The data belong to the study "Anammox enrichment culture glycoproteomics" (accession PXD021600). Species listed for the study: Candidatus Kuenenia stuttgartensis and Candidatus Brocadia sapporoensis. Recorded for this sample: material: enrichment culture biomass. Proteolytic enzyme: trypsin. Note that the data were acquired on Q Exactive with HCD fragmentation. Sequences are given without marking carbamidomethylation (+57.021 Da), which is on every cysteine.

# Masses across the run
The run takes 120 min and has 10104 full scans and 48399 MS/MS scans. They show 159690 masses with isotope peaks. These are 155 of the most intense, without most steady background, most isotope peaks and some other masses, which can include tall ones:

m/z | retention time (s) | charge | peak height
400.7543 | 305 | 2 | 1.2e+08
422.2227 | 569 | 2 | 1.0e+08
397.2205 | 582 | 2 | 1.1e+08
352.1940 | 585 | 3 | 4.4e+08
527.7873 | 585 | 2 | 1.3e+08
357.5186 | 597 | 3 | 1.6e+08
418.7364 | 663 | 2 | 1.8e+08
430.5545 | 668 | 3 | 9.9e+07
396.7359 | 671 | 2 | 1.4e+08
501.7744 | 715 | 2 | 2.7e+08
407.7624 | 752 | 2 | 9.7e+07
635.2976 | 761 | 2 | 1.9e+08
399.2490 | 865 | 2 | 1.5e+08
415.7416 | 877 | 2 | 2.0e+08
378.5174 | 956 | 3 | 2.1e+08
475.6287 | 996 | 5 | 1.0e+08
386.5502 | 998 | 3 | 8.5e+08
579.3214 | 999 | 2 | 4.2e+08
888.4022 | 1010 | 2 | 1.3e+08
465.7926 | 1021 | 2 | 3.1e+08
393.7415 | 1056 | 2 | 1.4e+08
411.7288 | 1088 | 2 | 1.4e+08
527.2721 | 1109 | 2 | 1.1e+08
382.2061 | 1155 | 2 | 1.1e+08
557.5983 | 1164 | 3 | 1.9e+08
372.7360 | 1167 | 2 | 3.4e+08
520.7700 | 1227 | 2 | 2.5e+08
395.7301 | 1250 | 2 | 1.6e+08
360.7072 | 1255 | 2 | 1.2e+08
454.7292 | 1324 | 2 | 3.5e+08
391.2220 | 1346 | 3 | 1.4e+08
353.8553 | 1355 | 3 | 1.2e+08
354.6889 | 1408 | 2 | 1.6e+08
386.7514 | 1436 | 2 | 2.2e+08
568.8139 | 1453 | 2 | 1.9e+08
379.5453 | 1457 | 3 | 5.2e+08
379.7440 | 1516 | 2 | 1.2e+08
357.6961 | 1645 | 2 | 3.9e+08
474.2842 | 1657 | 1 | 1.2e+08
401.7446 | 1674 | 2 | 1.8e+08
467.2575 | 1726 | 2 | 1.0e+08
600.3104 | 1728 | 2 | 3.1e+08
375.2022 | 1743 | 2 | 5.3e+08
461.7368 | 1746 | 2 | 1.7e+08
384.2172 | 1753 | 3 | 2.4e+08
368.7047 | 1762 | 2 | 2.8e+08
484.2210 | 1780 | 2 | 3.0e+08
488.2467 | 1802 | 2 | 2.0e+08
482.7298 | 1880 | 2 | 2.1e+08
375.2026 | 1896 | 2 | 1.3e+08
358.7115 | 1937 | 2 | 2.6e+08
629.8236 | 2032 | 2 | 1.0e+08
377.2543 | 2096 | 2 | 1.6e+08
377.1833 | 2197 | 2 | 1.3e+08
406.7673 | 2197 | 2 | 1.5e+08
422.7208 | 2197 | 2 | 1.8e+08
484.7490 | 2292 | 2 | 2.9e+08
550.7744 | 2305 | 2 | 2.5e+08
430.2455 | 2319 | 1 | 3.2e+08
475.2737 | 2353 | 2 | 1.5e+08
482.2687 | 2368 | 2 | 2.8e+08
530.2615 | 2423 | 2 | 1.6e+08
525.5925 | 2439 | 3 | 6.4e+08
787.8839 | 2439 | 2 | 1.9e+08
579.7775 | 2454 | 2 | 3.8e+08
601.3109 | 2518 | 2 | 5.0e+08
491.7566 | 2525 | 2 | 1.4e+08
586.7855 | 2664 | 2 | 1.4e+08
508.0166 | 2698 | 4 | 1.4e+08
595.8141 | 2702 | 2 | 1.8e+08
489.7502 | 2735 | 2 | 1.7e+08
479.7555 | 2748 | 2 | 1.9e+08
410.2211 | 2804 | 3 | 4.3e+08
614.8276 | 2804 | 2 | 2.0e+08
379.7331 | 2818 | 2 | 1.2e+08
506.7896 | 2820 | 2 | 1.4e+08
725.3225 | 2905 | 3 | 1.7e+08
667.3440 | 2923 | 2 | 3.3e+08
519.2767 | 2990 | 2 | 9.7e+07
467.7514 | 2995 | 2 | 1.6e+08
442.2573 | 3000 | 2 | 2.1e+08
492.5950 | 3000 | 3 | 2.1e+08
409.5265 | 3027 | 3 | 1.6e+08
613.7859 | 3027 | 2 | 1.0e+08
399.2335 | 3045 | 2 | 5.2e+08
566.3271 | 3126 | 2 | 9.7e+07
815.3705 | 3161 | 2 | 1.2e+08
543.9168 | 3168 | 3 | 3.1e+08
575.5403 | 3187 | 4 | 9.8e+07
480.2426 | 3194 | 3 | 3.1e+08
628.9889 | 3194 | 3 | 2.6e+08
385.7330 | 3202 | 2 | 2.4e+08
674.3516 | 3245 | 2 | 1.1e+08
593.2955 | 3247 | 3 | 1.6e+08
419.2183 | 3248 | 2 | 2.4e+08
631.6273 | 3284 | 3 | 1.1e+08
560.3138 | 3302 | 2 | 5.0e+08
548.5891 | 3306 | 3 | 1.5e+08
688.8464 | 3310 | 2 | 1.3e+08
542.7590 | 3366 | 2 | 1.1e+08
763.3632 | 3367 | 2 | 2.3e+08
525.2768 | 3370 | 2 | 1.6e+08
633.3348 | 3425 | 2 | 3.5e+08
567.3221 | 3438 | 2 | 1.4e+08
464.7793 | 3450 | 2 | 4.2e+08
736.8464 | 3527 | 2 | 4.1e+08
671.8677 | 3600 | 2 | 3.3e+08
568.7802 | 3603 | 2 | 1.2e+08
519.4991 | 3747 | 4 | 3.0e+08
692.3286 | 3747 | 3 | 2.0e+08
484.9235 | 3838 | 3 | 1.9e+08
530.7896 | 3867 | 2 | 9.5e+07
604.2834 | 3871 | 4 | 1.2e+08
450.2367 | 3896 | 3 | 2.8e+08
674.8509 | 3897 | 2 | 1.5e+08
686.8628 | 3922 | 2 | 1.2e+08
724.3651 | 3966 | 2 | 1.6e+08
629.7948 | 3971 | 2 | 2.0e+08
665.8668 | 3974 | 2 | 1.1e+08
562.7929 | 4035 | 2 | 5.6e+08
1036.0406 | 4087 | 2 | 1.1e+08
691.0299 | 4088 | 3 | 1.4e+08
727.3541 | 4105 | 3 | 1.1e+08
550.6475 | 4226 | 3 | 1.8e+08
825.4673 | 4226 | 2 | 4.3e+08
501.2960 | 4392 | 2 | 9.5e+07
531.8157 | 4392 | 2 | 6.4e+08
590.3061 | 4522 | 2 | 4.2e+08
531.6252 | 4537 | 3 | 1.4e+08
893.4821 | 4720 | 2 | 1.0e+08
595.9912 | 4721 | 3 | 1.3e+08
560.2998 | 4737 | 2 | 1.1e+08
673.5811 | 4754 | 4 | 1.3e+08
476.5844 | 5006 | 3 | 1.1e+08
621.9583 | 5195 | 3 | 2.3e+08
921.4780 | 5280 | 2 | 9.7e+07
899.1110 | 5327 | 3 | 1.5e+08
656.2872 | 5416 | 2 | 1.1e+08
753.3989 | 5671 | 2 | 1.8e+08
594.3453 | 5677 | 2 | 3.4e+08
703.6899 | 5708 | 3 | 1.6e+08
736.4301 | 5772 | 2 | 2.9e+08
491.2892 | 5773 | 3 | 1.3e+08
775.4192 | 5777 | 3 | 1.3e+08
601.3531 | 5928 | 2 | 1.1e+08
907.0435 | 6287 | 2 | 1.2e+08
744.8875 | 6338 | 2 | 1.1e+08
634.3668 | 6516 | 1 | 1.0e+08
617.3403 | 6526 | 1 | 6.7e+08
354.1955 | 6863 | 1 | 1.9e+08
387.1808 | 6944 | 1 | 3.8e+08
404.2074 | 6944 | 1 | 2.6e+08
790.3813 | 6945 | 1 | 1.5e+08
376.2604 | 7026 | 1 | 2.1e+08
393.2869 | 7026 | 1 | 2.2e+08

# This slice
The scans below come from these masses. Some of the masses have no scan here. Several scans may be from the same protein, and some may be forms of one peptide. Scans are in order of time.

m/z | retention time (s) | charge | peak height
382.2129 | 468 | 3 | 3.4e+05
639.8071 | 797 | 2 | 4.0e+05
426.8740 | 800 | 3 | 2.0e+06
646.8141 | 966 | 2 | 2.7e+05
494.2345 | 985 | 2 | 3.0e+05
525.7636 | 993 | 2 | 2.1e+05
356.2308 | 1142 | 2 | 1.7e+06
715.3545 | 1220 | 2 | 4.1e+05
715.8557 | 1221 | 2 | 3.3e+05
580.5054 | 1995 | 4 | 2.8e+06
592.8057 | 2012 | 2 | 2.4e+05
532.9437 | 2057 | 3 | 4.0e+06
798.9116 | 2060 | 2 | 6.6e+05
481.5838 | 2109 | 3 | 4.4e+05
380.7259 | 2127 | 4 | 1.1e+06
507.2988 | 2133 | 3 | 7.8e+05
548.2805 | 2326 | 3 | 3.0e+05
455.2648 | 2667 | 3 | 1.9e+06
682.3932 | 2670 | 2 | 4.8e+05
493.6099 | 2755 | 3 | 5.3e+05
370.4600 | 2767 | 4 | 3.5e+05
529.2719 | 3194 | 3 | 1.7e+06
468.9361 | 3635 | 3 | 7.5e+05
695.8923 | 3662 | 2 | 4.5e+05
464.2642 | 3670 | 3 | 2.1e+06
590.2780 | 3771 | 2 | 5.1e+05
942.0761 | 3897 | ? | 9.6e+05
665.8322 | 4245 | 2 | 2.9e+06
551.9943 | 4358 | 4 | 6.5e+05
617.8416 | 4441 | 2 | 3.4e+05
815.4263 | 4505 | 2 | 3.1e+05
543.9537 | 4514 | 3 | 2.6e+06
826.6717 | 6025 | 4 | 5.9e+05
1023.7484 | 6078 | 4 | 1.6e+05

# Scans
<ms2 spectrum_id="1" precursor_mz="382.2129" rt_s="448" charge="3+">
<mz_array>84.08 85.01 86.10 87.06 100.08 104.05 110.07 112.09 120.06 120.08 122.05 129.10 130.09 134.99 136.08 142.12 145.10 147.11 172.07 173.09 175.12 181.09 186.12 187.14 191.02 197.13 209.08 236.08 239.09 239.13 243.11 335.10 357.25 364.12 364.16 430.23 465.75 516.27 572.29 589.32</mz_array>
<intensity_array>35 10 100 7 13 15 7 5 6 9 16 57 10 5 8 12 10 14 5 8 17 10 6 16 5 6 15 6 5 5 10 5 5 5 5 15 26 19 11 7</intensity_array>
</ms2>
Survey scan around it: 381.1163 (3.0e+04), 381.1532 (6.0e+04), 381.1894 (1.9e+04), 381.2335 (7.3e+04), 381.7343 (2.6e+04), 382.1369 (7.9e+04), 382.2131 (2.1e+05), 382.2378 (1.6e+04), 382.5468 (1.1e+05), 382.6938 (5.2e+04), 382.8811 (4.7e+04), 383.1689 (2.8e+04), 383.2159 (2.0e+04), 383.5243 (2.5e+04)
What each peak is: 86.10 is imm. L/I, 87.06 is imm. N, 112.09 is imm. R-NH3, 172.07 is internal GGG, 175.12 is y(1), 187.14 is a(2), 197.13 is b(2)-H2O, 243.11 is internal AGN, 430.23 is y(9) 2+, 465.75 is y(10) 2+, 516.27 is y(11) 2+, 572.29 is y(6)-NH3, 589.32 is y(6)
Candidates: {"ITAGNVGGGSRR": "fairly confident, 90%"}
Source protein: Large ribosomal subunit protein uL2 (rplB, Q1Q135, Kuenenia stuttgartiensis)

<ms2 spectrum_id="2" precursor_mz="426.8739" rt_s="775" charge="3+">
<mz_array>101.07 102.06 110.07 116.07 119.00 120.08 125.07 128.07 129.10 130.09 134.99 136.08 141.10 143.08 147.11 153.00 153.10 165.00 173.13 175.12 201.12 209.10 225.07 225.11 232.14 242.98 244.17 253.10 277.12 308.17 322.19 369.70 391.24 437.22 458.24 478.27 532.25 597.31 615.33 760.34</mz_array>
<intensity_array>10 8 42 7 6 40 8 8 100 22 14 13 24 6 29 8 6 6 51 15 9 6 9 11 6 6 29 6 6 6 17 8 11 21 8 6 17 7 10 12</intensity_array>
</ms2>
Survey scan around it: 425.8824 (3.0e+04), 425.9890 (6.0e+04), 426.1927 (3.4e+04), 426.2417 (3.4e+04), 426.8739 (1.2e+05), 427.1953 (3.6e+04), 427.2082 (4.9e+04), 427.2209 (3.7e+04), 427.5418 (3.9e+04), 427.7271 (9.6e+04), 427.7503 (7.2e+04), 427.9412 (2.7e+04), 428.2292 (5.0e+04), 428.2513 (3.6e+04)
What each peak is: 102.06 is imm. E, 110.07 is imm. H, 175.12 is y(1), 232.14 is y(2), 532.25 is y(6), 760.34 is y(8)
Candidates: {"NPVAHPMGGGEGR": "fairly confident, 90%"}
Source protein: Large ribosomal subunit protein uL2 (rplB, Q1Q135, Kuenenia stuttgartiensis)

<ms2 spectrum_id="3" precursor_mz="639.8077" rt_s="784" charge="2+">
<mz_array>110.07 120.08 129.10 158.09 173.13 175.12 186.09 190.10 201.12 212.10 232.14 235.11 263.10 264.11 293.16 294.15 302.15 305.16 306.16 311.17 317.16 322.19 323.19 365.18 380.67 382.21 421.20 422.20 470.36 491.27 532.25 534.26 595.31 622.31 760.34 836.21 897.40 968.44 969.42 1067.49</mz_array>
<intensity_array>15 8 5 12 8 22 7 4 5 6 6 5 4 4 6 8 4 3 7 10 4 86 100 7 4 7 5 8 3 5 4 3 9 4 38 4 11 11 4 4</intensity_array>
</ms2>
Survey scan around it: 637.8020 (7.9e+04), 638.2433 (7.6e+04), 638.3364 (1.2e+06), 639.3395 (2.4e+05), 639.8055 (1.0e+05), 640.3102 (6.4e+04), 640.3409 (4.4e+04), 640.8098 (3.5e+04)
The same neutral mass as scan 2, at another charge and at about the same time. Recurring here: that scan's y(1), y(2), y(6) and y(8).
What each peak is: 110.07 is imm. H, 158.09 is y(1)-NH3, 175.12 is y(1), 212.10 is b(2), 232.14 is y(2), 293.16 is b(3)-H2O, 294.15 is b(3)-NH3, 311.17 is b(3), 365.18 is b(4)-NH3, 380.67 is y(8) 2+, 382.21 is b(4), 532.25 is y(6), 534.26 is y(11) 2+, 760.34 is y(8), 897.40 is y(9), 968.44 is y(10)
Candidates: {"NPVAHPMGGGEGR": "confident, 99%"}
Source protein: Large ribosomal subunit protein uL2 (rplB, Q1Q135, Kuenenia stuttgartiensis)

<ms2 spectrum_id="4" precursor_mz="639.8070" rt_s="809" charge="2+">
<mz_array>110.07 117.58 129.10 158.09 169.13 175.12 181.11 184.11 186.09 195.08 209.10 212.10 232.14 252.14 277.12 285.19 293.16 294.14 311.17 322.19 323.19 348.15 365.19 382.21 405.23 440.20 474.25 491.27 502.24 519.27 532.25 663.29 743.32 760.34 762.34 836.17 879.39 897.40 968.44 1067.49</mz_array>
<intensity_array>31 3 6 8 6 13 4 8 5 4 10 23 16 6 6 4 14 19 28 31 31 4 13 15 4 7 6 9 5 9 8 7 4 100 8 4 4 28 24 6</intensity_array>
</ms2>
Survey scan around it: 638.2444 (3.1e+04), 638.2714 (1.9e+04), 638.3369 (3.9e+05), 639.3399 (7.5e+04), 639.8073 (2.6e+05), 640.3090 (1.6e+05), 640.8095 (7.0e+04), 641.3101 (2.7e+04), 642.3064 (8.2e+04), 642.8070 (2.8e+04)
The same neutral mass as scan 2, at another charge. Shared peaks include scan 2's y(1), y(2), y(6) and y(8).
What each peak is: 110.07 is imm. H, 158.09 is y(1)-NH3, 175.12 is y(1), 181.11 is internal AH-CO, 184.11 is a(2), 195.08 is b(2)-NH3, 209.10 is internal AH, 212.10 is b(2), 232.14 is y(2), 293.16 is b(3)-H2O, 294.14 is b(3)-NH3, 311.17 is b(3), 365.19 is b(4)-NH3, 382.21 is b(4), 405.23 is internal PVAH, 440.20 is y(9)-H2O 2+, 491.27 is a(5), 502.24 is b(5)-NH3, 519.27 is b(5), 532.25 is y(6), 663.29 is y(7), 743.32 is y(8)-NH3, 760.34 is y(8), 879.39 is y(9)-H2O, 897.40 is y(9), 968.44 is y(10), 1067.49 is y(11)
Candidates: {"NPVAHPMGGGEGR": "confident, 99%"}
Source protein: Large ribosomal subunit protein uL2 (rplB, Q1Q135, Kuenenia stuttgartiensis)

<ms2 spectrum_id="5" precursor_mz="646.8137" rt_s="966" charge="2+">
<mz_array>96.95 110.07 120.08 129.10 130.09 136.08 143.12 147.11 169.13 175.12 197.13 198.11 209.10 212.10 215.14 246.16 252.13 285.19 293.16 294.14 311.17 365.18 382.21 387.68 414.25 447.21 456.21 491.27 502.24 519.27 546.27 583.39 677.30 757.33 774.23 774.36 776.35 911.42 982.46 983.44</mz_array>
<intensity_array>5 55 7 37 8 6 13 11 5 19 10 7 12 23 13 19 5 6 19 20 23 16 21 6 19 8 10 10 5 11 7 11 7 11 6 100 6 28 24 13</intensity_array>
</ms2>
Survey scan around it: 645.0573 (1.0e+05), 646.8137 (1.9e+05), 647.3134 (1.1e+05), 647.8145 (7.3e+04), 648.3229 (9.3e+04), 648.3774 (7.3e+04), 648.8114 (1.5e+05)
Relative to scan 3, the neutral mass is about 14.01 Da heavier. Recurring here: that scan's b(2), b(3), b(4) and y(1). Shifted by that mass, divided by the ion's charge: scan 3's y(6) to 546.27, y(8) to 774.36, y(8) 2+ to 387.68, y(9) to 911.42, y(10) to 982.46.
What each peak is: 110.07 is imm. H, 169.13 is internal PV-CO, 175.12 is y(1), 197.13 is internal PV, 209.10 is internal AH, 212.10 is b(2), 293.16 is b(3)-H2O, 294.14 is b(3)-NH3, 311.17 is b(3), 365.18 is b(4)-NH3, 382.21 is b(4), 387.68 is y(8) 2+, 447.21 is y(9)-H2O 2+, 456.21 is y(9) 2+, 491.27 is a(5), 502.24 is b(5)-NH3, 519.27 is b(5), 546.27 is y(6), 677.30 is y(7), 757.33 is y(8)-NH3, 774.36 is y(8), 911.42 is y(9), 982.46 is y(10)
Candidates: {"NPVAHPMGGGE(me)GR": "tentative, 60%", "NPVAHPMGGGEGR(me)": "doubtful, 10%", "anything else": "doubtful, 30%"}
The fragments leave the site open.
Source protein: Large ribosomal subunit protein uL2 (rplB, Q1Q135, Kuenenia stuttgartiensis), if the peptide is right

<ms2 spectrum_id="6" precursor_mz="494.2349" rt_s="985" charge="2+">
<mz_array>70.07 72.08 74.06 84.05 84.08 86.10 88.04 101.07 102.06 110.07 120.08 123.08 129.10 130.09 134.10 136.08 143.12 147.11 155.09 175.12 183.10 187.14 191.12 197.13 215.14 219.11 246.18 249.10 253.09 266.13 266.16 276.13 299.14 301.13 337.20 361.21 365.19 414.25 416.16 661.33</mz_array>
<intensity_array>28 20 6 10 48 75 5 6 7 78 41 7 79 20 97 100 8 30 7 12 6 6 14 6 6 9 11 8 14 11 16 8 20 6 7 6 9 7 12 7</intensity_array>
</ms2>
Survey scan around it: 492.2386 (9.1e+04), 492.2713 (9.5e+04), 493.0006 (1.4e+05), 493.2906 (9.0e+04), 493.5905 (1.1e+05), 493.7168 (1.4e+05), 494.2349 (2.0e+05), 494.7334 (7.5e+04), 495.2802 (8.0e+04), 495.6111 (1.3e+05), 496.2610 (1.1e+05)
What each peak is: 72.08 is imm. V, 84.08 is imm. K-NH3, 88.04 is imm. D, 110.07 is imm. H, 129.10 is y(1)-H2O, 130.09 is y(1)-NH3, 136.08 is imm. Y, 147.11 is y(1), 246.18 is y(2), 299.14 is a(2), 361.21 is y(3), 416.16 is internal YHD, 661.33 is y(5)
Candidates: {"YYYHDVK": "leaning, 65%", "anything else": "doubtful, 35%"}
Source protein: Peptide methionine sulfoxide reductase MsrA (msrA_2, A0A2C9CKK3, Kuenenia stuttgartiensis), if the peptide is right

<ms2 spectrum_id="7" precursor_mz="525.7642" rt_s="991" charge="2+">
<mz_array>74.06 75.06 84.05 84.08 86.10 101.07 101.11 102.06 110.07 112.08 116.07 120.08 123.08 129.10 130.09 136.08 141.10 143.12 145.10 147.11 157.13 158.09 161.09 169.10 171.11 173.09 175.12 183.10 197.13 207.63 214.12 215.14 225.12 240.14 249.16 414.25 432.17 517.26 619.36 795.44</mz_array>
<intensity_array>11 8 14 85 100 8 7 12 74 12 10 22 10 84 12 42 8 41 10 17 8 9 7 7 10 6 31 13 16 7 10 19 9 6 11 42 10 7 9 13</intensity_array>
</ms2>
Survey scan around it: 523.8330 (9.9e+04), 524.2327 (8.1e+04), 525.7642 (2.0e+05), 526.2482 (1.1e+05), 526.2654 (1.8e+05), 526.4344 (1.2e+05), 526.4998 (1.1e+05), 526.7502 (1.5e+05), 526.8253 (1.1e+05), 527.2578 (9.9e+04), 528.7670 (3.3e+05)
What each peak is: none made
Candidates: not identified

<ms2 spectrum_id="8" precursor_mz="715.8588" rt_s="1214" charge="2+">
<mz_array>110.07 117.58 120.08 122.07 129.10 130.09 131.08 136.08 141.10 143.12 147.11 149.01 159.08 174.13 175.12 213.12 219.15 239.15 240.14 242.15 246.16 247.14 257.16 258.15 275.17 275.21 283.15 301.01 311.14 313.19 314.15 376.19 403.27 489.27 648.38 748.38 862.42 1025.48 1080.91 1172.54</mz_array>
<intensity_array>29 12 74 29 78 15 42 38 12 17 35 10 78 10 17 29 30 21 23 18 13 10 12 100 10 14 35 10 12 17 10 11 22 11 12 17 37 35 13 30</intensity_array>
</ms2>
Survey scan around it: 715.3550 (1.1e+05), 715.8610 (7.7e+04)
What each peak is: 120.08 is imm. F, 129.10 is y(1)-H2O, 130.09 is y(1)-NH3, 131.08 is a(2), 136.08 is imm. Y, 147.11 is y(1), 159.08 is b(2), 219.15 is internal VF-CO, 240.14 is b(3)-H2O, 247.14 is internal VF, 257.16 is internal QK, 258.15 is b(3), 275.21 is y(2), 283.15 is internal FY-CO, 311.14 is internal FY, 403.27 is y(3), 748.38 is y(6), 862.42 is y(7), 1025.48 is y(8), 1172.54 is y(9)
Candidates: {"SAVFYNSEEQKK selected as M+1": "confident, 99%"}
Source protein: Peptide methionine sulfoxide reductase MsrA (msrA_2, A0A2C9CKK3, Kuenenia stuttgartiensis)

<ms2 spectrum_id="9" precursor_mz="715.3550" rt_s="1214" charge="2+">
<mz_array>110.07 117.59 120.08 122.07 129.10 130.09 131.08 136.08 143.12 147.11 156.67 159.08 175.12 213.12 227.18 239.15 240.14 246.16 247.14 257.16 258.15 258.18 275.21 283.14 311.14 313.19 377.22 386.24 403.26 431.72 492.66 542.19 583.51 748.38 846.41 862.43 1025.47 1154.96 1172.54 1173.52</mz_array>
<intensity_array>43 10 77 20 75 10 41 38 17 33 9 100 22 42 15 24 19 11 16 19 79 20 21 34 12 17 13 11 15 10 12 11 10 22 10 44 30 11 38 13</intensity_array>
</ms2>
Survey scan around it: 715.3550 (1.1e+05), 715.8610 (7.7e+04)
What each peak is: 120.08 is imm. F, 129.10 is y(1)-H2O, 130.09 is y(1)-NH3, 131.08 is a(2), 136.08 is imm. Y, 147.11 is y(1), 159.08 is b(2), 240.14 is b(3)-H2O, 247.14 is internal VF, 257.16 is internal QK, 258.15 is b(3), 258.18 is y(2)-NH3, 275.21 is y(2), 283.14 is internal FY-CO, 311.14 is internal FY, 386.24 is y(3)-NH3, 403.26 is y(3), 431.72 is y(7) 2+, 748.38 is y(6), 862.43 is y(7), 1025.47 is y(8), 1172.54 is y(9)
Candidates: {"SAVFYNSEEQKK": "confident, 99%"}
Source protein: Peptide methionine sulfoxide reductase MsrA (msrA_2, A0A2C9CKK3, Kuenenia stuttgartiensis)

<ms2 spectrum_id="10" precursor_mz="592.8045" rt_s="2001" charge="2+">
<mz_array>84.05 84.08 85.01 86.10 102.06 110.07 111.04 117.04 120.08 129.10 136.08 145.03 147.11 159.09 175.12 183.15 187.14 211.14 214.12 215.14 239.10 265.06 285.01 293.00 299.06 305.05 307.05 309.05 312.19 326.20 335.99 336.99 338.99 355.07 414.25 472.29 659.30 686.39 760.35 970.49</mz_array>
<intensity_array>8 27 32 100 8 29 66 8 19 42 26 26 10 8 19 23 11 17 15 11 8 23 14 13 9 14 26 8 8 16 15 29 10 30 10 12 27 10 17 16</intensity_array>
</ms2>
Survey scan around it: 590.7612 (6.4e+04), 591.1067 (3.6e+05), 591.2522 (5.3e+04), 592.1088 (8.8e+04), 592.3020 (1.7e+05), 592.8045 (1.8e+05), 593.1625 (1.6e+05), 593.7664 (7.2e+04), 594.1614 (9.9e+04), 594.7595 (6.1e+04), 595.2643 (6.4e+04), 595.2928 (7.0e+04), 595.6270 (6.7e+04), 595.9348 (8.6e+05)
What each peak is: 84.05 is imm. E-H2O, 86.10 is imm. L/I, 102.06 is imm. E, 175.12 is y(1), 214.12 is b(2), 312.19 is internal PLT, 659.30 is y(5), 760.35 is y(6), 970.49 is y(8)
Candidates: {"VNPLTPEEER selected as M+1": "leaning, 75%", "anything else": "doubtful, 25%"}
Source protein: Peptide methionine sulfoxide reductase MsrA (msrA_2, A0A2C9CKK3, Kuenenia stuttgartiensis), if the peptide is right

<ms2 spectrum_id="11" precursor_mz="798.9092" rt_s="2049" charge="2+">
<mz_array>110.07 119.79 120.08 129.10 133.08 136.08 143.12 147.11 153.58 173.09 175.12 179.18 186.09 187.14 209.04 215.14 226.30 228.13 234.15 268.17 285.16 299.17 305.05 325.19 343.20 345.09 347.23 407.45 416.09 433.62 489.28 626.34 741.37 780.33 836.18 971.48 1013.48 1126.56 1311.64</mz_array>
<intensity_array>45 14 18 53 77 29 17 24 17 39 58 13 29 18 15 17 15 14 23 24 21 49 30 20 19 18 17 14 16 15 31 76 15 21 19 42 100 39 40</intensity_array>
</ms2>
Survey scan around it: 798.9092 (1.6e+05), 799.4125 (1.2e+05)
What each peak is: 110.07 is imm. H, 173.09 is b(2), 175.12 is y(1), 186.09 is internal GQ, 187.14 is internal TI-CO, 215.14 is internal TI, 268.17 is b(3)-H2O, 285.16 is internal LGN, 299.17 is internal IGQ, 325.19 is b(4)-H2O, 343.20 is b(4), 489.28 is y(4), 626.34 is y(5), 741.37 is y(6), 971.48 is b(10), 1013.48 is y(9), 1126.56 is y(10), 1311.64 is y(12)
Candidates: {"ATIGQLGNTDHSNIR": "confident, 99%"}
Source protein: Large ribosomal subunit protein uL2 (rplB, Q1Q135, Kuenenia stuttgartiensis)

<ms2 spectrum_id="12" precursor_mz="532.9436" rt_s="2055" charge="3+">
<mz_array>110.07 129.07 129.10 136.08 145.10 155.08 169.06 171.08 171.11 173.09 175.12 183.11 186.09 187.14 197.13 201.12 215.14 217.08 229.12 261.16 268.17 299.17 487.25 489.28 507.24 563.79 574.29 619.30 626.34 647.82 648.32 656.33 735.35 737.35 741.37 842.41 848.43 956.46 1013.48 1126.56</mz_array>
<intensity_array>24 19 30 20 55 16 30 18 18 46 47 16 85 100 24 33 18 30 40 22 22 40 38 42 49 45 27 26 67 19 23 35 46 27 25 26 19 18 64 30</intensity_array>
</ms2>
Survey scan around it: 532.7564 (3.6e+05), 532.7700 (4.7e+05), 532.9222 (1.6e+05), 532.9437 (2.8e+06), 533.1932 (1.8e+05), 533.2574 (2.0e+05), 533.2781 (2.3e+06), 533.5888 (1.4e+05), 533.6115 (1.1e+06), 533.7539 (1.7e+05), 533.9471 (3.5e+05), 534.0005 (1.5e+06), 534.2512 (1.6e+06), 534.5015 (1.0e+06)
Same neutral mass as scan 11, in a different charge state and at about the same time. Recurring here: that scan's b(2), y(1), y(4), y(5), y(6), y(9) and y(10).
What each peak is: 110.07 is imm. H, 145.10 is a(2), 155.08 is b(2)-H2O, 171.11 is internal IG, 173.09 is b(2), 175.12 is y(1), 186.09 is internal GQ, 187.14 is internal TI-CO, 197.13 is internal TI-H2O, 215.14 is internal TI, 217.08 is internal TD, 268.17 is b(3)-H2O, 299.17 is internal IGQ, 489.28 is y(4), 507.24 is y(9) 2+, 563.79 is y(10) 2+, 619.30 is y(11)-NH3 2+, 626.34 is y(5), 647.82 is y(12)-NH3 2+, 648.32 is y(12)-NH3 2+ isotope, 656.33 is y(12) 2+, 741.37 is y(6), 842.41 is y(7), 956.46 is y(8), 1013.48 is y(9), 1126.56 is y(10)
Candidates: {"ATIGQLGNTDHSNIR": "confident, 99%"}
Source protein: Large ribosomal subunit protein uL2 (rplB, Q1Q135, Kuenenia stuttgartiensis)

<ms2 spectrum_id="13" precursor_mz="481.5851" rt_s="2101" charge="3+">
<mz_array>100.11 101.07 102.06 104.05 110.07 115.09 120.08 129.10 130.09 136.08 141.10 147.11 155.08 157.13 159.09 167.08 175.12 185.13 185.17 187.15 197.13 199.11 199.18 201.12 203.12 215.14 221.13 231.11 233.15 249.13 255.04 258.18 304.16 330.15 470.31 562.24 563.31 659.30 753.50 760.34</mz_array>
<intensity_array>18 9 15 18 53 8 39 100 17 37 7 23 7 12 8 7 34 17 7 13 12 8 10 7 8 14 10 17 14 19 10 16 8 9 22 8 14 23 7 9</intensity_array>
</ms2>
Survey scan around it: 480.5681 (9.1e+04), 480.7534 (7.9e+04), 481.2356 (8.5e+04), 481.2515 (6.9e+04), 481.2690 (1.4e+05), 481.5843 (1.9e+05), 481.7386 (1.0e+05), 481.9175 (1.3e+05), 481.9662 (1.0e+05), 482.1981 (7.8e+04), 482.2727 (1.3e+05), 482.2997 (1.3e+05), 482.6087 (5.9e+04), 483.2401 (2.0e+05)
What each peak is: 102.06 is imm. E, 104.05 is imm. M, 175.12 is y(1), 304.16 is y(2), 330.15 is y(5) 2+, 562.24 is y(4), 659.30 is y(5), 760.34 is y(6)
Candidates: {"MKVNPLTPEEER": "fairly confident, 85%", "anything else": "doubtful, 15%"}
Source protein: Peptide methionine sulfoxide reductase MsrA (msrA_2, A0A2C9CKK3, Kuenenia stuttgartiensis)

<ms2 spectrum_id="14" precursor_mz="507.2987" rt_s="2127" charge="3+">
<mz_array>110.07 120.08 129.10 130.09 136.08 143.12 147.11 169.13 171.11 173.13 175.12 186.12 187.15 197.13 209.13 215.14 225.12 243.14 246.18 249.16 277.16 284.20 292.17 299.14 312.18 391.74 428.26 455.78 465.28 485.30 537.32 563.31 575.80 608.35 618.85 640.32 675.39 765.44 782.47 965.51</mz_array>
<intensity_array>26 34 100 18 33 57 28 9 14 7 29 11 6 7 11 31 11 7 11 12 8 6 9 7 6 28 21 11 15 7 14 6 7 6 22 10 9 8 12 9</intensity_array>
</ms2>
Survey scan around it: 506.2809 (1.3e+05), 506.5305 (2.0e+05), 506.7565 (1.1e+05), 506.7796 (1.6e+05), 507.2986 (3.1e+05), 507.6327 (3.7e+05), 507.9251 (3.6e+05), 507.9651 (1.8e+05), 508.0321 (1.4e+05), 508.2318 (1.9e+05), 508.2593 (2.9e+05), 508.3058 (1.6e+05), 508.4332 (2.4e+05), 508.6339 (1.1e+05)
What each peak is: 136.08 is imm. Y, 143.12 is a(2), 171.11 is b(2), 175.12 is y(1), 284.20 is b(3), 391.74 is y(7) 2+, 455.78 is y(8) 2+, 485.30 is y(4), 537.32 is y(9) 2+, 608.35 is internal PVTPGR, 618.85 is y(10) 2+, 675.39 is y(11) 2+, 765.44 is y(7)-NH3, 782.47 is y(7)
Candidates: {"GIIYYKPVTPGRR": "confident, 99%"}
Source protein: Large ribosomal subunit protein uL2 (rplB, Q1Q135, Kuenenia stuttgartiensis)

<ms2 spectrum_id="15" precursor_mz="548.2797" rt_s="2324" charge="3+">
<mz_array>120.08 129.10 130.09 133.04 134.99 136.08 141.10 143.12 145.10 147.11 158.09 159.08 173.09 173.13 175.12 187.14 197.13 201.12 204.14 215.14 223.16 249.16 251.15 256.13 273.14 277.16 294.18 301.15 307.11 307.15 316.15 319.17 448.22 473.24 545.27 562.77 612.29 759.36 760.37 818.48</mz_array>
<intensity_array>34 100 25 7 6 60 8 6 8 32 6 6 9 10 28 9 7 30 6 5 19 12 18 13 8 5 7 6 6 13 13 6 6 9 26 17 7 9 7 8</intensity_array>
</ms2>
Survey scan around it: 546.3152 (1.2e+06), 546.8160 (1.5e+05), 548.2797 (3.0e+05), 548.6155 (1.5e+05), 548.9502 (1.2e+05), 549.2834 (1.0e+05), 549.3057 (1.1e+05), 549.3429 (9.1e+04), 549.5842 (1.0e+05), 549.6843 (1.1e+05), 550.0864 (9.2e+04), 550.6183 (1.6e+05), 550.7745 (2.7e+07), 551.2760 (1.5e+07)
What each peak is: 129.10 is y(1)-H2O, 130.09 is y(1)-NH3, 133.04 is imm. C(cam), 147.11 is y(1), 223.16 is a(2), 251.15 is b(2), 307.15 is y(2), 316.15 is y(5)-NH3 2+, 562.77 is b(10) 2+
Candidates: {"HLDSDGIRTEIVCK": "fairly confident, 90%"}
Source protein: Peptide methionine sulfoxide reductase MsrA (msrA_2, A0A2C9CKK3, Kuenenia stuttgartiensis)

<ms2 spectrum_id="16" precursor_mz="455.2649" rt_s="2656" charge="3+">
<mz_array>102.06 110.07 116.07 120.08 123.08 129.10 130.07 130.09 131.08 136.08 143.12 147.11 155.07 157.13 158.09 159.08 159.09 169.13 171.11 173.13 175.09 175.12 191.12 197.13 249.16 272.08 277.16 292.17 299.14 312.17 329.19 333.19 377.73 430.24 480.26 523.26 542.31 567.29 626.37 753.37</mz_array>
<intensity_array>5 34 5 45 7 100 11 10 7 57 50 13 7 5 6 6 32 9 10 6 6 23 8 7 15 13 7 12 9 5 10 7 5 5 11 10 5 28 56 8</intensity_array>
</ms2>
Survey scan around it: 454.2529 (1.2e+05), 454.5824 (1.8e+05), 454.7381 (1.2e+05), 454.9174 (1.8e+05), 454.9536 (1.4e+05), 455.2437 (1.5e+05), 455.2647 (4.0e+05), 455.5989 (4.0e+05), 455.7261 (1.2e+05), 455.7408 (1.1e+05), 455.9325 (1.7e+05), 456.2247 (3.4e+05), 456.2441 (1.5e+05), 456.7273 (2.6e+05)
Relative to scan 14, this peptide measures about 156.10 Da lighter. The peaks in common include scan 14's b(2) and y(1). Moved by the same mass, divided by the ion's charge: that scan's y(4) to 329.19 (y(3) here), y(7) to 626.37 (y(6) here), y(8) 2+ to 377.73 (y(7) 2+ here).
What each peak is: 136.08 is imm. Y, 143.12 is a(2), 158.09 is y(1)-NH3, 171.11 is b(2), 175.12 is y(1), 312.17 is y(3)-NH3, 329.19 is y(3), 377.73 is y(7) 2+, 430.24 is y(4), 626.37 is y(6)
Candidates: {"GIIYYKPVTPGR": "confident, 99%"}
Source protein: Large ribosomal subunit protein uL2 (rplB, Q1Q135, Kuenenia stuttgartiensis)

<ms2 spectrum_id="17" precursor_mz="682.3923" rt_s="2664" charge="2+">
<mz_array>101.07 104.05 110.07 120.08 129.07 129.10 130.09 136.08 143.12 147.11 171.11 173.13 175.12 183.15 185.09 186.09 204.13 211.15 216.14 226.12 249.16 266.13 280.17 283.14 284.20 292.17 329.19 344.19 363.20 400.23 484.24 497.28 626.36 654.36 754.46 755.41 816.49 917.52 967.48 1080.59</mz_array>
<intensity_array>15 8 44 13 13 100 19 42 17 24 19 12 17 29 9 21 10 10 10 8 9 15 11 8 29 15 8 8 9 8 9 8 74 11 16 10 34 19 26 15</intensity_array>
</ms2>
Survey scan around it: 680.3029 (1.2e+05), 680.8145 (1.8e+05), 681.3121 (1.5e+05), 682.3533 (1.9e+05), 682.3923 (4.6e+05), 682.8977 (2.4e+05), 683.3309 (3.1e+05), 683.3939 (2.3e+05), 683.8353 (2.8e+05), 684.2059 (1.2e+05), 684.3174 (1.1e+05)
Same neutral mass as scan 16, at another charge and at about the same time. Shared peaks include that scan's b(2), y(1), y(3) and y(6).
What each peak is: 136.08 is imm. Y, 143.12 is a(2), 171.11 is b(2), 175.12 is y(1), 284.20 is b(3), 329.19 is y(3), 626.36 is y(6), 754.46 is y(7), 917.52 is y(8), 1080.59 is y(9)
Candidates: {"GIIYYKPVTPGR": "confident, 99%"}
Source protein: Large ribosomal subunit protein uL2 (rplB, Q1Q135, Kuenenia stuttgartiensis)

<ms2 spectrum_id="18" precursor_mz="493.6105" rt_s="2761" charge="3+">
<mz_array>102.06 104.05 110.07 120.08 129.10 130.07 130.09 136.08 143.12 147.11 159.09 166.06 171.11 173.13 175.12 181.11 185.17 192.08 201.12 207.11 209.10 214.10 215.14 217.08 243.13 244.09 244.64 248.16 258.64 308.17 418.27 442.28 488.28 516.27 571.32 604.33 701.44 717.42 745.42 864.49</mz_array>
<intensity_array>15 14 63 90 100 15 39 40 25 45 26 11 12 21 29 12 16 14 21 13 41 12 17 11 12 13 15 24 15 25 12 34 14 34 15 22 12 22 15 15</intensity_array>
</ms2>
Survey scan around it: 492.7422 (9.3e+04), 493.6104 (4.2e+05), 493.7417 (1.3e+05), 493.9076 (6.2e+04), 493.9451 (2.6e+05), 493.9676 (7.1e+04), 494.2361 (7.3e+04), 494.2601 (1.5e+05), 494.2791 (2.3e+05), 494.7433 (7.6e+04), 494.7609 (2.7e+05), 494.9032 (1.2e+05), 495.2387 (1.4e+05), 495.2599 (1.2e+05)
What each peak is: 102.06 is imm. E, 110.07 is imm. H, 120.08 is imm. F, 129.10 is y(1)-H2O, 130.09 is y(1)-NH3, 143.12 is internal LG-CO, 147.11 is y(1), 171.11 is internal LG, 181.11 is a(2), 201.12 is y(4)-NH3 2+, 209.10 is b(2), 215.14 is internal LT, 244.09 is internal GEG, 248.16 is y(2), 258.64 is b(5) 2+, 308.17 is b(6) 2+, 418.27 is y(4), 516.27 is b(5), 604.33 is y(6), 717.42 is y(7), 864.49 is y(8)
Candidates: {"AHLGHVFLGEGLTK": "confident, 99%"}
Source protein: Peptide methionine sulfoxide reductase MsrA (msrA_2, A0A2C9CKK3, Kuenenia stuttgartiensis)

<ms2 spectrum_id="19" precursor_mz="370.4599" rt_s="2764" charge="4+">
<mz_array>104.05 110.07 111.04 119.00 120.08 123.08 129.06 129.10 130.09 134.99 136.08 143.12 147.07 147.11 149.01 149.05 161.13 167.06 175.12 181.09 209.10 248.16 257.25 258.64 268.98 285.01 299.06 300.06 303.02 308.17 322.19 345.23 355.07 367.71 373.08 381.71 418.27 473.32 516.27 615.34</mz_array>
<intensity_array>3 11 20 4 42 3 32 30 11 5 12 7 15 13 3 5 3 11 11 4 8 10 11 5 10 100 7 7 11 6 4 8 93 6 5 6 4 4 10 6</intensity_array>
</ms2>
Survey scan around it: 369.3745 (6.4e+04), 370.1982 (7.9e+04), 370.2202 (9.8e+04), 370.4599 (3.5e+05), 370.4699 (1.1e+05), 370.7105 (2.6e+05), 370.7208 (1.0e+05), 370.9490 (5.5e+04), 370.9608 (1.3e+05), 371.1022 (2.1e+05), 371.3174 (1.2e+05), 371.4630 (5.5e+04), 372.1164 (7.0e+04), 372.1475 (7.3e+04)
The same neutral mass as scan 18, at another charge and at about the same time. Recurring here: that scan's b(2), b(5), b(5) 2+, b(6) 2+, y(1), y(2) and y(4).
What each peak is: 110.07 is imm. H, 120.08 is imm. F, 129.10 is y(1)-H2O, 130.09 is y(1)-NH3, 147.11 is y(1), 209.10 is b(2), 248.16 is y(2), 258.64 is b(5) 2+, 308.17 is b(6) 2+, 322.19 is b(3), 381.71 is b(7) 2+, 418.27 is y(4), 516.27 is b(5), 615.34 is b(6)
Candidates: {"AHLGHVFLGEGLTK": "confident, 99%"}
Source protein: Peptide methionine sulfoxide reductase MsrA (msrA_2, A0A2C9CKK3, Kuenenia stuttgartiensis)

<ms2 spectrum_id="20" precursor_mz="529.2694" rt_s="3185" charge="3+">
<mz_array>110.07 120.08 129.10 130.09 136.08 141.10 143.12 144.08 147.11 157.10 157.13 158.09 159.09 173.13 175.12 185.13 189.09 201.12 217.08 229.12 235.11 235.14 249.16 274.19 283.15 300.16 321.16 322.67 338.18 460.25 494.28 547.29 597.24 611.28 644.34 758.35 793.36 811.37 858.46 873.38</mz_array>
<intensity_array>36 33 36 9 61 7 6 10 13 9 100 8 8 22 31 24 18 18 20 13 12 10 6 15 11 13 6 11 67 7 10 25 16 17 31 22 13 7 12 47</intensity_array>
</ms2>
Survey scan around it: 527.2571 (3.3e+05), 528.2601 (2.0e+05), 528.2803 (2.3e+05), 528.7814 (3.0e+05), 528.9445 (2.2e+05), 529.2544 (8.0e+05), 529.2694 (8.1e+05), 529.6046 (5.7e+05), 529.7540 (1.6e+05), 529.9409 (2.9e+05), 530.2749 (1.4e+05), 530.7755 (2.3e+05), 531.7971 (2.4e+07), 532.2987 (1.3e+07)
What each peak is: 110.07 is imm. H, 136.08 is imm. Y, 158.09 is y(1)-NH3, 175.12 is y(1), 274.19 is y(2), 322.67 is y(6) 2+, 460.25 is y(4), 547.29 is y(5), 597.24 is b(6)-H2O, 644.34 is y(6), 811.37 is b(8)-H2O
Candidates: {"EGGYAHITLPSGEVR": "fairly confident, 90%"}
Source protein: Large ribosomal subunit protein uL2 (rplB, Q1Q135, Kuenenia stuttgartiensis)

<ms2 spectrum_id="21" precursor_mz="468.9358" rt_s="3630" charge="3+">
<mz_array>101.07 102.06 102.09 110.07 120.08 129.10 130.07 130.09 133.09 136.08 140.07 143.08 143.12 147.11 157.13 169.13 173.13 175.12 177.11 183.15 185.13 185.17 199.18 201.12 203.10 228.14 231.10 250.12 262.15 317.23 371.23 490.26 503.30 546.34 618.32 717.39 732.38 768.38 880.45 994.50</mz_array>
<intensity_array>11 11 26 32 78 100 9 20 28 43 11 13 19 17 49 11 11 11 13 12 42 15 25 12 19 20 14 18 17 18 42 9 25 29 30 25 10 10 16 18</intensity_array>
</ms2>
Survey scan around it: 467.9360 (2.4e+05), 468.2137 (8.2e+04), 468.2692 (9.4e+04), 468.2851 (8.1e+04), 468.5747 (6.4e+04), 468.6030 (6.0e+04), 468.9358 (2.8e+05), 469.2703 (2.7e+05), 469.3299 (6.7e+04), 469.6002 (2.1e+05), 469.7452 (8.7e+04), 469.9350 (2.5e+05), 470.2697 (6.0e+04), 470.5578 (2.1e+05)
What each peak is: 102.06 is imm. E, 136.08 is imm. Y, 157.13 is a(2), 175.12 is y(1), 185.13 is b(2), 317.23 is y(2), 503.30 is y(4), 618.32 is y(5), 717.39 is y(6), 880.45 is y(7), 994.50 is y(8)
Candidates: {"IALLNYVDGEK(me)R": "leaning, 80%", "IALLNYVDGE(me)KR": "doubtful, 10%"}
The fragments leave the site open.
Source protein: Large ribosomal subunit protein uL2 (rplB, Q1Q135, Kuenenia stuttgartiensis)

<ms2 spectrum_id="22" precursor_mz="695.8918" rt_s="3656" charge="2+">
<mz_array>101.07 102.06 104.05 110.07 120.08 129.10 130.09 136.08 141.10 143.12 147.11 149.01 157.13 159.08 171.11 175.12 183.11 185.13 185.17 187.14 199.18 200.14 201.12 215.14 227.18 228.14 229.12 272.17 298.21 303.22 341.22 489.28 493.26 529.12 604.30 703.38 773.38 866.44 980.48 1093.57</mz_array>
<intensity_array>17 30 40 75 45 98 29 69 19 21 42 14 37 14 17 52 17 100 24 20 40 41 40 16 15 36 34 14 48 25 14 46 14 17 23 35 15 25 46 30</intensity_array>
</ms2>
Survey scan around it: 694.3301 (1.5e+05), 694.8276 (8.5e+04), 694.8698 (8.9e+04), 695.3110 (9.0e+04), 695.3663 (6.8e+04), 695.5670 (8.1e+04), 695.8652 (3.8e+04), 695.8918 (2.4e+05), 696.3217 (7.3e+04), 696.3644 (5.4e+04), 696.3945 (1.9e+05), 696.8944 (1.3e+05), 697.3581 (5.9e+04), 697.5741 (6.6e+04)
What each peak is: 102.06 is imm. E, 136.08 is imm. Y, 157.13 is a(2), 175.12 is y(1), 185.13 is b(2), 298.21 is b(3), 303.22 is y(2), 341.22 is internal LLN, 489.28 is y(4), 604.30 is y(5), 703.38 is y(6), 866.44 is y(7), 980.48 is y(8), 1093.57 is y(9)
Candidates: {"IALLNYVDGEKR": "confident, 99%"}
Source protein: Large ribosomal subunit protein uL2 (rplB, Q1Q135, Kuenenia stuttgartiensis)

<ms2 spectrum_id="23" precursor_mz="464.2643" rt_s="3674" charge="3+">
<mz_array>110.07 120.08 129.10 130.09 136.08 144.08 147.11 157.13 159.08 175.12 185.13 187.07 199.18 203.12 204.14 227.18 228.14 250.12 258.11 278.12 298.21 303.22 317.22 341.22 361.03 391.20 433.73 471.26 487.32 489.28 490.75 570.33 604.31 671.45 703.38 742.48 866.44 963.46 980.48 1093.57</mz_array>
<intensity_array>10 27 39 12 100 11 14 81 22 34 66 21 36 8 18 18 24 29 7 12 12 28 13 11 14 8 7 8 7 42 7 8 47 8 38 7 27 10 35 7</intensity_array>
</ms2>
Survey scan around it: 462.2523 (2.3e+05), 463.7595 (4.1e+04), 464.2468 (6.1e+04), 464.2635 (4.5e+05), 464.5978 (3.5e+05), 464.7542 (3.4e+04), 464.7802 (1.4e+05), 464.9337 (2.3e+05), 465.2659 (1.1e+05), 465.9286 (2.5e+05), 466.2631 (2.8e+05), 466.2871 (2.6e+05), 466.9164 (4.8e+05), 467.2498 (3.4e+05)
Same neutral mass as scan 22, in a different charge state and at about the same time. The peaks in common include that scan's y(1), y(2), y(4), y(5), y(6), y(7), y(8) and y(9).
What each peak is: 136.08 is imm. Y, 157.13 is a(2), 159.08 is internal GE-CO, 175.12 is y(1), 185.13 is b(2), 187.07 is internal GE, 199.18 is internal LL-CO, 227.18 is internal LL, 228.14 is internal LN, 250.12 is internal NY-CO, 278.12 is internal NY, 298.21 is b(3), 303.22 is y(2), 341.22 is internal LLN, 391.20 is internal LNY, 433.73 is y(7) 2+, 489.28 is y(4), 490.75 is y(8) 2+, 604.31 is y(5), 703.38 is y(6), 866.44 is y(7), 963.46 is y(8)-NH3, 980.48 is y(8), 1093.57 is y(9)
Candidates: {"IALLNYVDGEKR": "confident, 99%"}
Source protein: Large ribosomal subunit protein uL2 (rplB, Q1Q135, Kuenenia stuttgartiensis)

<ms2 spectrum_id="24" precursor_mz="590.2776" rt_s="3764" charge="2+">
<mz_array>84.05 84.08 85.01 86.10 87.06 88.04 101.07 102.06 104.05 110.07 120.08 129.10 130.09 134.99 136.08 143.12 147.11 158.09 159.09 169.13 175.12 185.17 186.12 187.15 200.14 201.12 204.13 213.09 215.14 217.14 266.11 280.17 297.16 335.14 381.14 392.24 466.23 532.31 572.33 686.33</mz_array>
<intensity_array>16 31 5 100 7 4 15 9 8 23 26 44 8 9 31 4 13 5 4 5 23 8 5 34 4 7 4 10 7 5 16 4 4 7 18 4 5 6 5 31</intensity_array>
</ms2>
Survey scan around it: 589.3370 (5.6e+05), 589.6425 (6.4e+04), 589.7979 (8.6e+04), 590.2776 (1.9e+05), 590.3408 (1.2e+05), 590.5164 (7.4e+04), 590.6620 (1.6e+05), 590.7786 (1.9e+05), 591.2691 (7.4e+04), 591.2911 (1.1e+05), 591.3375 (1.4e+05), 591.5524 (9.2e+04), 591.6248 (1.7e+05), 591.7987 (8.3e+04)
What each peak is: 84.05 is a(1), 86.10 is imm. L/I, 88.04 is imm. D, 101.07 is imm. Q, 136.08 is imm. Y, 158.09 is y(1)-NH3, 175.12 is y(1), 213.09 is internal PD, 266.11 is b(3), 381.14 is b(4), 686.33 is y(5)
Candidates: {"(pyro)-QGPDIGYQYR": "confident, 99%"}
Source protein: Peptide methionine sulfoxide reductase MsrA (msrA_2, A0A2C9CKK3, Kuenenia stuttgartiensis)

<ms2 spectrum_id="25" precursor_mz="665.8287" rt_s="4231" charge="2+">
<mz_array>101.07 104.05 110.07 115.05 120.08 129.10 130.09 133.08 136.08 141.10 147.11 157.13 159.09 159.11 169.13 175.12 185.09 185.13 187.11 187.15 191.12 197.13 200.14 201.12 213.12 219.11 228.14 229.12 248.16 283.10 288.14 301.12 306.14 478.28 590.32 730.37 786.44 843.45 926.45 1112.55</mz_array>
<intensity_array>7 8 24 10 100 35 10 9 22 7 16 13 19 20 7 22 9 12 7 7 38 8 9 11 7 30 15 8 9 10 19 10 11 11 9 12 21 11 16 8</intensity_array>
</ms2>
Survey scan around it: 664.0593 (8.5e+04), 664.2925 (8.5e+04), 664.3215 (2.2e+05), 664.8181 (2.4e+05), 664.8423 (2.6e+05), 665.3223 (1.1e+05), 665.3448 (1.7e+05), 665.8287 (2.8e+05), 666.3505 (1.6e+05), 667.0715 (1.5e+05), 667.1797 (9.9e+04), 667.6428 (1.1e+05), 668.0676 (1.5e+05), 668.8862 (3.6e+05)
What each peak is: 120.08 is imm. F, 129.10 is y(1)-H2O, 130.09 is y(1)-NH3, 147.11 is y(1), 159.11 is internal SV-CO, 187.11 is internal SV, 191.12 is a(2), 219.11 is b(2), 248.16 is y(2), 288.14 is b(3)-H2O, 306.14 is b(3), 926.45 is y(8), 1112.55 is y(10)
Candidates: {"FASVSDFSEITK": "fairly confident, 90%"}
Source protein: Large ribosomal subunit protein uL2 (rplB, Q1Q135, Kuenenia stuttgartiensis)

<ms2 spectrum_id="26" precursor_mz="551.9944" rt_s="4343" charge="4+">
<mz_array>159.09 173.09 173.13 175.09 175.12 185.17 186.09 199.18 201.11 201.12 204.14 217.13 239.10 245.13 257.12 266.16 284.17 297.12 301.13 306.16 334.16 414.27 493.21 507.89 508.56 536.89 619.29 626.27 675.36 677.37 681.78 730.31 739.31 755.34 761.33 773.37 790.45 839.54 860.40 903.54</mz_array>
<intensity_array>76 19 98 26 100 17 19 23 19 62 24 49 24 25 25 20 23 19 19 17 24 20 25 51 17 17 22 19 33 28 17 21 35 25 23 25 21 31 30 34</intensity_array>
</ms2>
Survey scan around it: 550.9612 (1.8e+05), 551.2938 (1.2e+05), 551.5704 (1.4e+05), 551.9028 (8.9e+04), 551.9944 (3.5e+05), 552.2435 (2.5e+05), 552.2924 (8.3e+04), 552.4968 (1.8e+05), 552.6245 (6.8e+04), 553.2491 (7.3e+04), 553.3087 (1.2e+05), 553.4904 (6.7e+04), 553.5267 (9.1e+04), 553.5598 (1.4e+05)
What each peak is: 159.09 is imm. W, 257.12 is b(3), 266.16 is y(2)-H2O, 284.17 is y(2), 626.27 is y(9)-NH3 2+
Candidates: {"AGQFWFAEDYHQDYYHK": "tentative, 60%", "anything else": "tentative, 40%"}
Source protein: Peptide methionine sulfoxide reductase MsrA (msrA_2, A0A2C9CKK3, Kuenenia stuttgartiensis), if the peptide is right

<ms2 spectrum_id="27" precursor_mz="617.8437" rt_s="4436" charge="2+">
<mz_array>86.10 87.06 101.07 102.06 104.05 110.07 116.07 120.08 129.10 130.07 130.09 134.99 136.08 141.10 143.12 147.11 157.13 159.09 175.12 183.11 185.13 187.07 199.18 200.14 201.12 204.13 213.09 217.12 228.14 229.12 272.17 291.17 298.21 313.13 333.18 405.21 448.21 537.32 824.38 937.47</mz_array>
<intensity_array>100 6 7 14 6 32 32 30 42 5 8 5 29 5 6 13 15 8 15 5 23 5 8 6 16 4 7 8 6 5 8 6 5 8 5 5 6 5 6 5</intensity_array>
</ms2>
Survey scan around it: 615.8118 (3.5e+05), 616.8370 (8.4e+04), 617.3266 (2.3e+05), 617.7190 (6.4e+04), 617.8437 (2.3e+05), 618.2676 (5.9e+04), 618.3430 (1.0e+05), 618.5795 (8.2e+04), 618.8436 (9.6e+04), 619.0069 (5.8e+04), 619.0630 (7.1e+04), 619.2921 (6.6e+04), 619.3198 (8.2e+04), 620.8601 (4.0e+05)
Relative to scan 22, the neutral mass is about 156.10 Da lighter. Recurring here: that scan's b(2) and b(3). Shifted by that mass: scan 22's y(2) to 147.11 (y(1) here), y(4) to 333.18 (y(3) here), y(5) to 448.21 (y(4) here), y(8) to 824.38 (y(7) here), y(9) to 937.47 (y(8) here).
What each peak is: 86.10 is imm. L/I, 87.06 is imm. N, 102.06 is imm. E, 129.10 is y(1)-H2O, 130.09 is y(1)-NH3, 136.08 is imm. Y, 147.11 is y(1), 157.13 is a(2), 185.13 is b(2), 187.07 is internal GE, 200.14 is internal LN-CO, 228.14 is internal LN, 298.21 is b(3), 333.18 is y(3), 448.21 is y(4), 824.38 is y(7), 937.47 is y(8)
Candidates: {"IALLNYVDGEK": "fairly confident, 90%"}
Source protein: Large ribosomal subunit protein uL2 (rplB, Q1Q135, Kuenenia stuttgartiensis)

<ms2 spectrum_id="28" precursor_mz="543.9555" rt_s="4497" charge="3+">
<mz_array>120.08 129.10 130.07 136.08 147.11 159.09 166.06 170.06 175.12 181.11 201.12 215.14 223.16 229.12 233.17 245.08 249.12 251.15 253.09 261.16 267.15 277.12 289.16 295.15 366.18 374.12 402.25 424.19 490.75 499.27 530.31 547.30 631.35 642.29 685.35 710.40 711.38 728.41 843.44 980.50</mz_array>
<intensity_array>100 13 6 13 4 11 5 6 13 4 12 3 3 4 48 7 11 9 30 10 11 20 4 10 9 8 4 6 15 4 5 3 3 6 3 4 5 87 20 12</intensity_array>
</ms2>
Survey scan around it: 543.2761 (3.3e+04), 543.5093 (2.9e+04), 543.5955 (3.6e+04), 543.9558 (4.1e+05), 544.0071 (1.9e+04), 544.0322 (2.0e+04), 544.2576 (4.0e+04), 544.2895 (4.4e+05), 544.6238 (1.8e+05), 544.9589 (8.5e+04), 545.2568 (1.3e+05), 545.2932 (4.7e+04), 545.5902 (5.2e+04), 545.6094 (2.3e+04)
What each peak is: 120.08 is imm. F, 175.12 is y(1), 223.16 is internal IH-CO, 233.17 is a(2), 249.12 is internal FE-CO, 251.15 is internal IH, 253.09 is internal HD, 261.16 is b(2), 267.15 is internal FF-CO, 277.12 is internal FE, 289.16 is y(2), 295.15 is internal FF, 366.18 is internal IHD, 402.25 is y(3), 424.19 is internal FFE, 490.75 is y(8) 2+, 530.31 is y(4), 547.30 is y(9) 2+, 631.35 is y(5), 685.35 is y(11) 2+, 710.40 is y(6)-H2O, 711.38 is y(6)-NH3, 728.41 is y(6), 843.44 is y(7), 980.50 is y(8)
Candidates: {"LFFEIHDPTQINR": "confident, 99%"}
Source protein: Peptide methionine sulfoxide reductase MsrA (msrA_2, A0A2C9CKK3, Kuenenia stuttgartiensis)

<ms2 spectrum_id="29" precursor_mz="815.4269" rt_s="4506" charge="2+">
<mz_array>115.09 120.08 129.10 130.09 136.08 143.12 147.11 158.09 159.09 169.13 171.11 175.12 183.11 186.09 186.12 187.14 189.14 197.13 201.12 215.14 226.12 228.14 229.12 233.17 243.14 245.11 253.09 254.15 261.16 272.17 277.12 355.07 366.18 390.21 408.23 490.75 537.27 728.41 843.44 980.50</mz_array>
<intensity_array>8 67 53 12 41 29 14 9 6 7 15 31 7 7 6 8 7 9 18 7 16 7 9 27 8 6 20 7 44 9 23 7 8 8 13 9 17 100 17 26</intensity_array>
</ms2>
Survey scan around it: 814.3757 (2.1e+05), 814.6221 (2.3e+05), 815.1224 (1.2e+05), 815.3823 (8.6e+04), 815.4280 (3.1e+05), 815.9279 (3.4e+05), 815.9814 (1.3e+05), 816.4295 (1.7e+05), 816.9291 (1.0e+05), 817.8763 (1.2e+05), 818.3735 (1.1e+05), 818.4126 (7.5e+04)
Same neutral mass as scan 28, at another charge and at about the same time. Shared peaks include scan 28's b(2), y(1), y(6), y(7), y(8) and y(8) 2+.
What each peak is: 120.08 is imm. F, 158.09 is y(1)-NH3, 175.12 is y(1), 215.14 is internal EI-CO, 228.14 is internal IN, 233.17 is a(2), 243.14 is internal EI, 253.09 is internal HD, 261.16 is b(2), 277.12 is internal FE, 366.18 is internal IHD, 390.21 is internal FEI, 408.23 is b(3), 490.75 is y(8) 2+, 537.27 is b(4), 728.41 is y(6), 843.44 is y(7), 980.50 is y(8)
Candidates: {"LFFEIHDPTQINR": "confident, 99%"}
Source protein: Peptide methionine sulfoxide reductase MsrA (msrA_2, A0A2C9CKK3, Kuenenia stuttgartiensis)

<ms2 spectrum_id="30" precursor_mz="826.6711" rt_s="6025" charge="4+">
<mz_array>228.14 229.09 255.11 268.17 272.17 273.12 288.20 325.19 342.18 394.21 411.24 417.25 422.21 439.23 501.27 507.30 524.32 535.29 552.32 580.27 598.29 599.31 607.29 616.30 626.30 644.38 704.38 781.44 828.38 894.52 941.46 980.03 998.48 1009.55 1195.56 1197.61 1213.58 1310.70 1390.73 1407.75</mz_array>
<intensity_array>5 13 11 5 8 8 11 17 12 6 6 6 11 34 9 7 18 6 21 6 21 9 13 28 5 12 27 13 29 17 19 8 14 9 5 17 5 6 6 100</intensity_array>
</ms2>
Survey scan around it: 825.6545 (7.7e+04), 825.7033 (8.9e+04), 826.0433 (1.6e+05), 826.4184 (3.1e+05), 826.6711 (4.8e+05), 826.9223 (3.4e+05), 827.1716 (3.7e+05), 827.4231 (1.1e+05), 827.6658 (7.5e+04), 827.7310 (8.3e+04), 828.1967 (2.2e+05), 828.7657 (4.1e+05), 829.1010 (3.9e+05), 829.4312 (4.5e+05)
What each peak is: 228.14 is internal LN, 229.09 is internal NN, 255.11 is internal GNT-H2O, 268.17 is internal PLG, 273.12 is internal GNT, 288.20 is y(2), 325.19 is internal PLN, 342.18 is internal LNN, 417.25 is y(3), 439.23 is internal PLNN, 501.27 is b(5), 552.32 is internal PLNNI, 598.29 is b(6)-H2O, 599.31 is y(10) 2+, 607.29 is b(12) 2+, 616.30 is b(6), 644.38 is y(5), 704.38 is y(12) 2+, 781.44 is y(6), 828.38 is b(8), 894.52 is y(7), 941.46 is b(9), 980.03 is y(17) 2+, 998.48 is b(10), 1009.55 is y(8), 1195.56 is b(12)-H2O, 1197.61 is y(10), 1213.58 is b(12), 1310.70 is y(11), 1390.73 is y(12)-NH3, 1407.75 is y(12)
Candidates: {"SGEKVDPDIGNTMPLNNIPLGMDLHNIELR selected as M+1": "fairly confident, 95%"}
Source protein: Large ribosomal subunit protein uL2 (rplB, Q1Q135, Kuenenia stuttgartiensis)

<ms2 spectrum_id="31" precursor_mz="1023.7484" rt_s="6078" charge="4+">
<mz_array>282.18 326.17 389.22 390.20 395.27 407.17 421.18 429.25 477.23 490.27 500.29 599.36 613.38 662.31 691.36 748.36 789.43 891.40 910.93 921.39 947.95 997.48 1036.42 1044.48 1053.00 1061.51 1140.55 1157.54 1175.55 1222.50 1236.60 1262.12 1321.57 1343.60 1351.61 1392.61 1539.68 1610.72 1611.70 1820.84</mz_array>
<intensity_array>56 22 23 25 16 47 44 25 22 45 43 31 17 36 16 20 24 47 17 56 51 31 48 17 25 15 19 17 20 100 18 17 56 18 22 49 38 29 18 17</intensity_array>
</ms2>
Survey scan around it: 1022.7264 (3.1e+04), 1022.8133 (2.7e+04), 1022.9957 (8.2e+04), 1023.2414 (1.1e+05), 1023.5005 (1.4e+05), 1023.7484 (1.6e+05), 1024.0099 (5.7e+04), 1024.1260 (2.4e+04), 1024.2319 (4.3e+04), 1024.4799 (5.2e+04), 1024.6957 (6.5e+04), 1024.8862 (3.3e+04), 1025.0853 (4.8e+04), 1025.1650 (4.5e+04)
What each peak is: none made
Candidates: no peptide assigned

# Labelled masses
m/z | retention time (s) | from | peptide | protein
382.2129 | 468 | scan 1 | ITAGNVGGGSRR | rplB
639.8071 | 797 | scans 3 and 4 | NPVAHPMGGGEGR | rplB
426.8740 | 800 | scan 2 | NPVAHPMGGGEGR | rplB
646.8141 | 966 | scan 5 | NPVAHPMGGGE(me)GR (uncertain) | rplB, if the peptide is right
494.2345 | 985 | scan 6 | YYYHDVK (uncertain) | Peptide methionine sulfoxide reductase MsrA (A0A2C9CKK3), if the peptide is right
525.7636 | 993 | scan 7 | not assigned | -
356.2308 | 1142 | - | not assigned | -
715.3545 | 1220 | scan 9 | SAVFYNSEEQKK | Peptide methionine sulfoxide reductase MsrA (A0A2C9CKK3)
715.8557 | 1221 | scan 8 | SAVFYNSEEQKK selected as M+1 | Peptide methionine sulfoxide reductase MsrA (A0A2C9CKK3)
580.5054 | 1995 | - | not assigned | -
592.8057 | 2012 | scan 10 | VNPLTPEEER selected as M+1 (uncertain) | Peptide methionine sulfoxide reductase MsrA (A0A2C9CKK3), if the peptide is right
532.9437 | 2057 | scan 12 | ATIGQLGNTDHSNIR | rplB
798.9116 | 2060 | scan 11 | ATIGQLGNTDHSNIR | rplB
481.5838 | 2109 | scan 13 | MKVNPLTPEEER | Peptide methionine sulfoxide reductase MsrA (A0A2C9CKK3)
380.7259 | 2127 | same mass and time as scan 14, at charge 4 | GIIYYKPVTPGRR | rplB
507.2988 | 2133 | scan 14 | GIIYYKPVTPGRR | rplB
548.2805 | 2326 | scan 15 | HLDSDGIRTEIVCK | Peptide methionine sulfoxide reductase MsrA (A0A2C9CKK3)
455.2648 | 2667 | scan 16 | GIIYYKPVTPGR | rplB
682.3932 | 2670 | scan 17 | GIIYYKPVTPGR | rplB
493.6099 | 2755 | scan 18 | AHLGHVFLGEGLTK | Peptide methionine sulfoxide reductase MsrA (A0A2C9CKK3)
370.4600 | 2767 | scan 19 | AHLGHVFLGEGLTK | Peptide methionine sulfoxide reductase MsrA (A0A2C9CKK3)
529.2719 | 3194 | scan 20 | EGGYAHITLPSGEVR | rplB
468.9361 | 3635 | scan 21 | IALLNYVDGEK(me)R (site uncertain) | rplB
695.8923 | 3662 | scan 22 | IALLNYVDGEKR | rplB
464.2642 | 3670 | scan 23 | IALLNYVDGEKR | rplB
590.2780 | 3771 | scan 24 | (pyro)-QGPDIGYQYR | Peptide methionine sulfoxide reductase MsrA (A0A2C9CKK3)
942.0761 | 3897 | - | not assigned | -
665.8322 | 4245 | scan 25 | FASVSDFSEITK | rplB
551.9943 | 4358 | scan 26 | AGQFWFAEDYHQDYYHK (uncertain) | Peptide methionine sulfoxide reductase MsrA (A0A2C9CKK3), if the peptide is right
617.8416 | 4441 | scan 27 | IALLNYVDGEK | rplB
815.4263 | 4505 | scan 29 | LFFEIHDPTQINR | Peptide methionine sulfoxide reductase MsrA (A0A2C9CKK3)
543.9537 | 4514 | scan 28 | LFFEIHDPTQINR | Peptide methionine sulfoxide reductase MsrA (A0A2C9CKK3)
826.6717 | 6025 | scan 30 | SGEKVDPDIGNTMPLNNIPLGMDLHNIELR selected as M+1 | rplB
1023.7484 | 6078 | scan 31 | not assigned | -

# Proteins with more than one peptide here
- Scans 1, 2, 3, 4, 11, 12, 14, 16, 17, 20, 21, 22, 23, 25, 27 and 30: 10 peptides of Large ribosomal subunit protein uL2 (rplB, Q1Q135, Kuenenia stuttgartiensis). These scans cover residues 2-26, 49-60, 91-102, 118-147, 168-182, 190-204 and 226-238 of its 281 residues. Scan 5 may belong here too.
- Scans 8, 9, 13, 15, 18, 19, 24, 28 and 29: 6 peptides of Peptide methionine sulfoxide reductase MsrA (msrA_2, A0A2C9CKK3, Kuenenia stuttgartiensis). These scans cover residues 26-37, 97-110, 114-127 and 223-257 of its 310 residues. Scans 6, 10 and 26 may belong here too.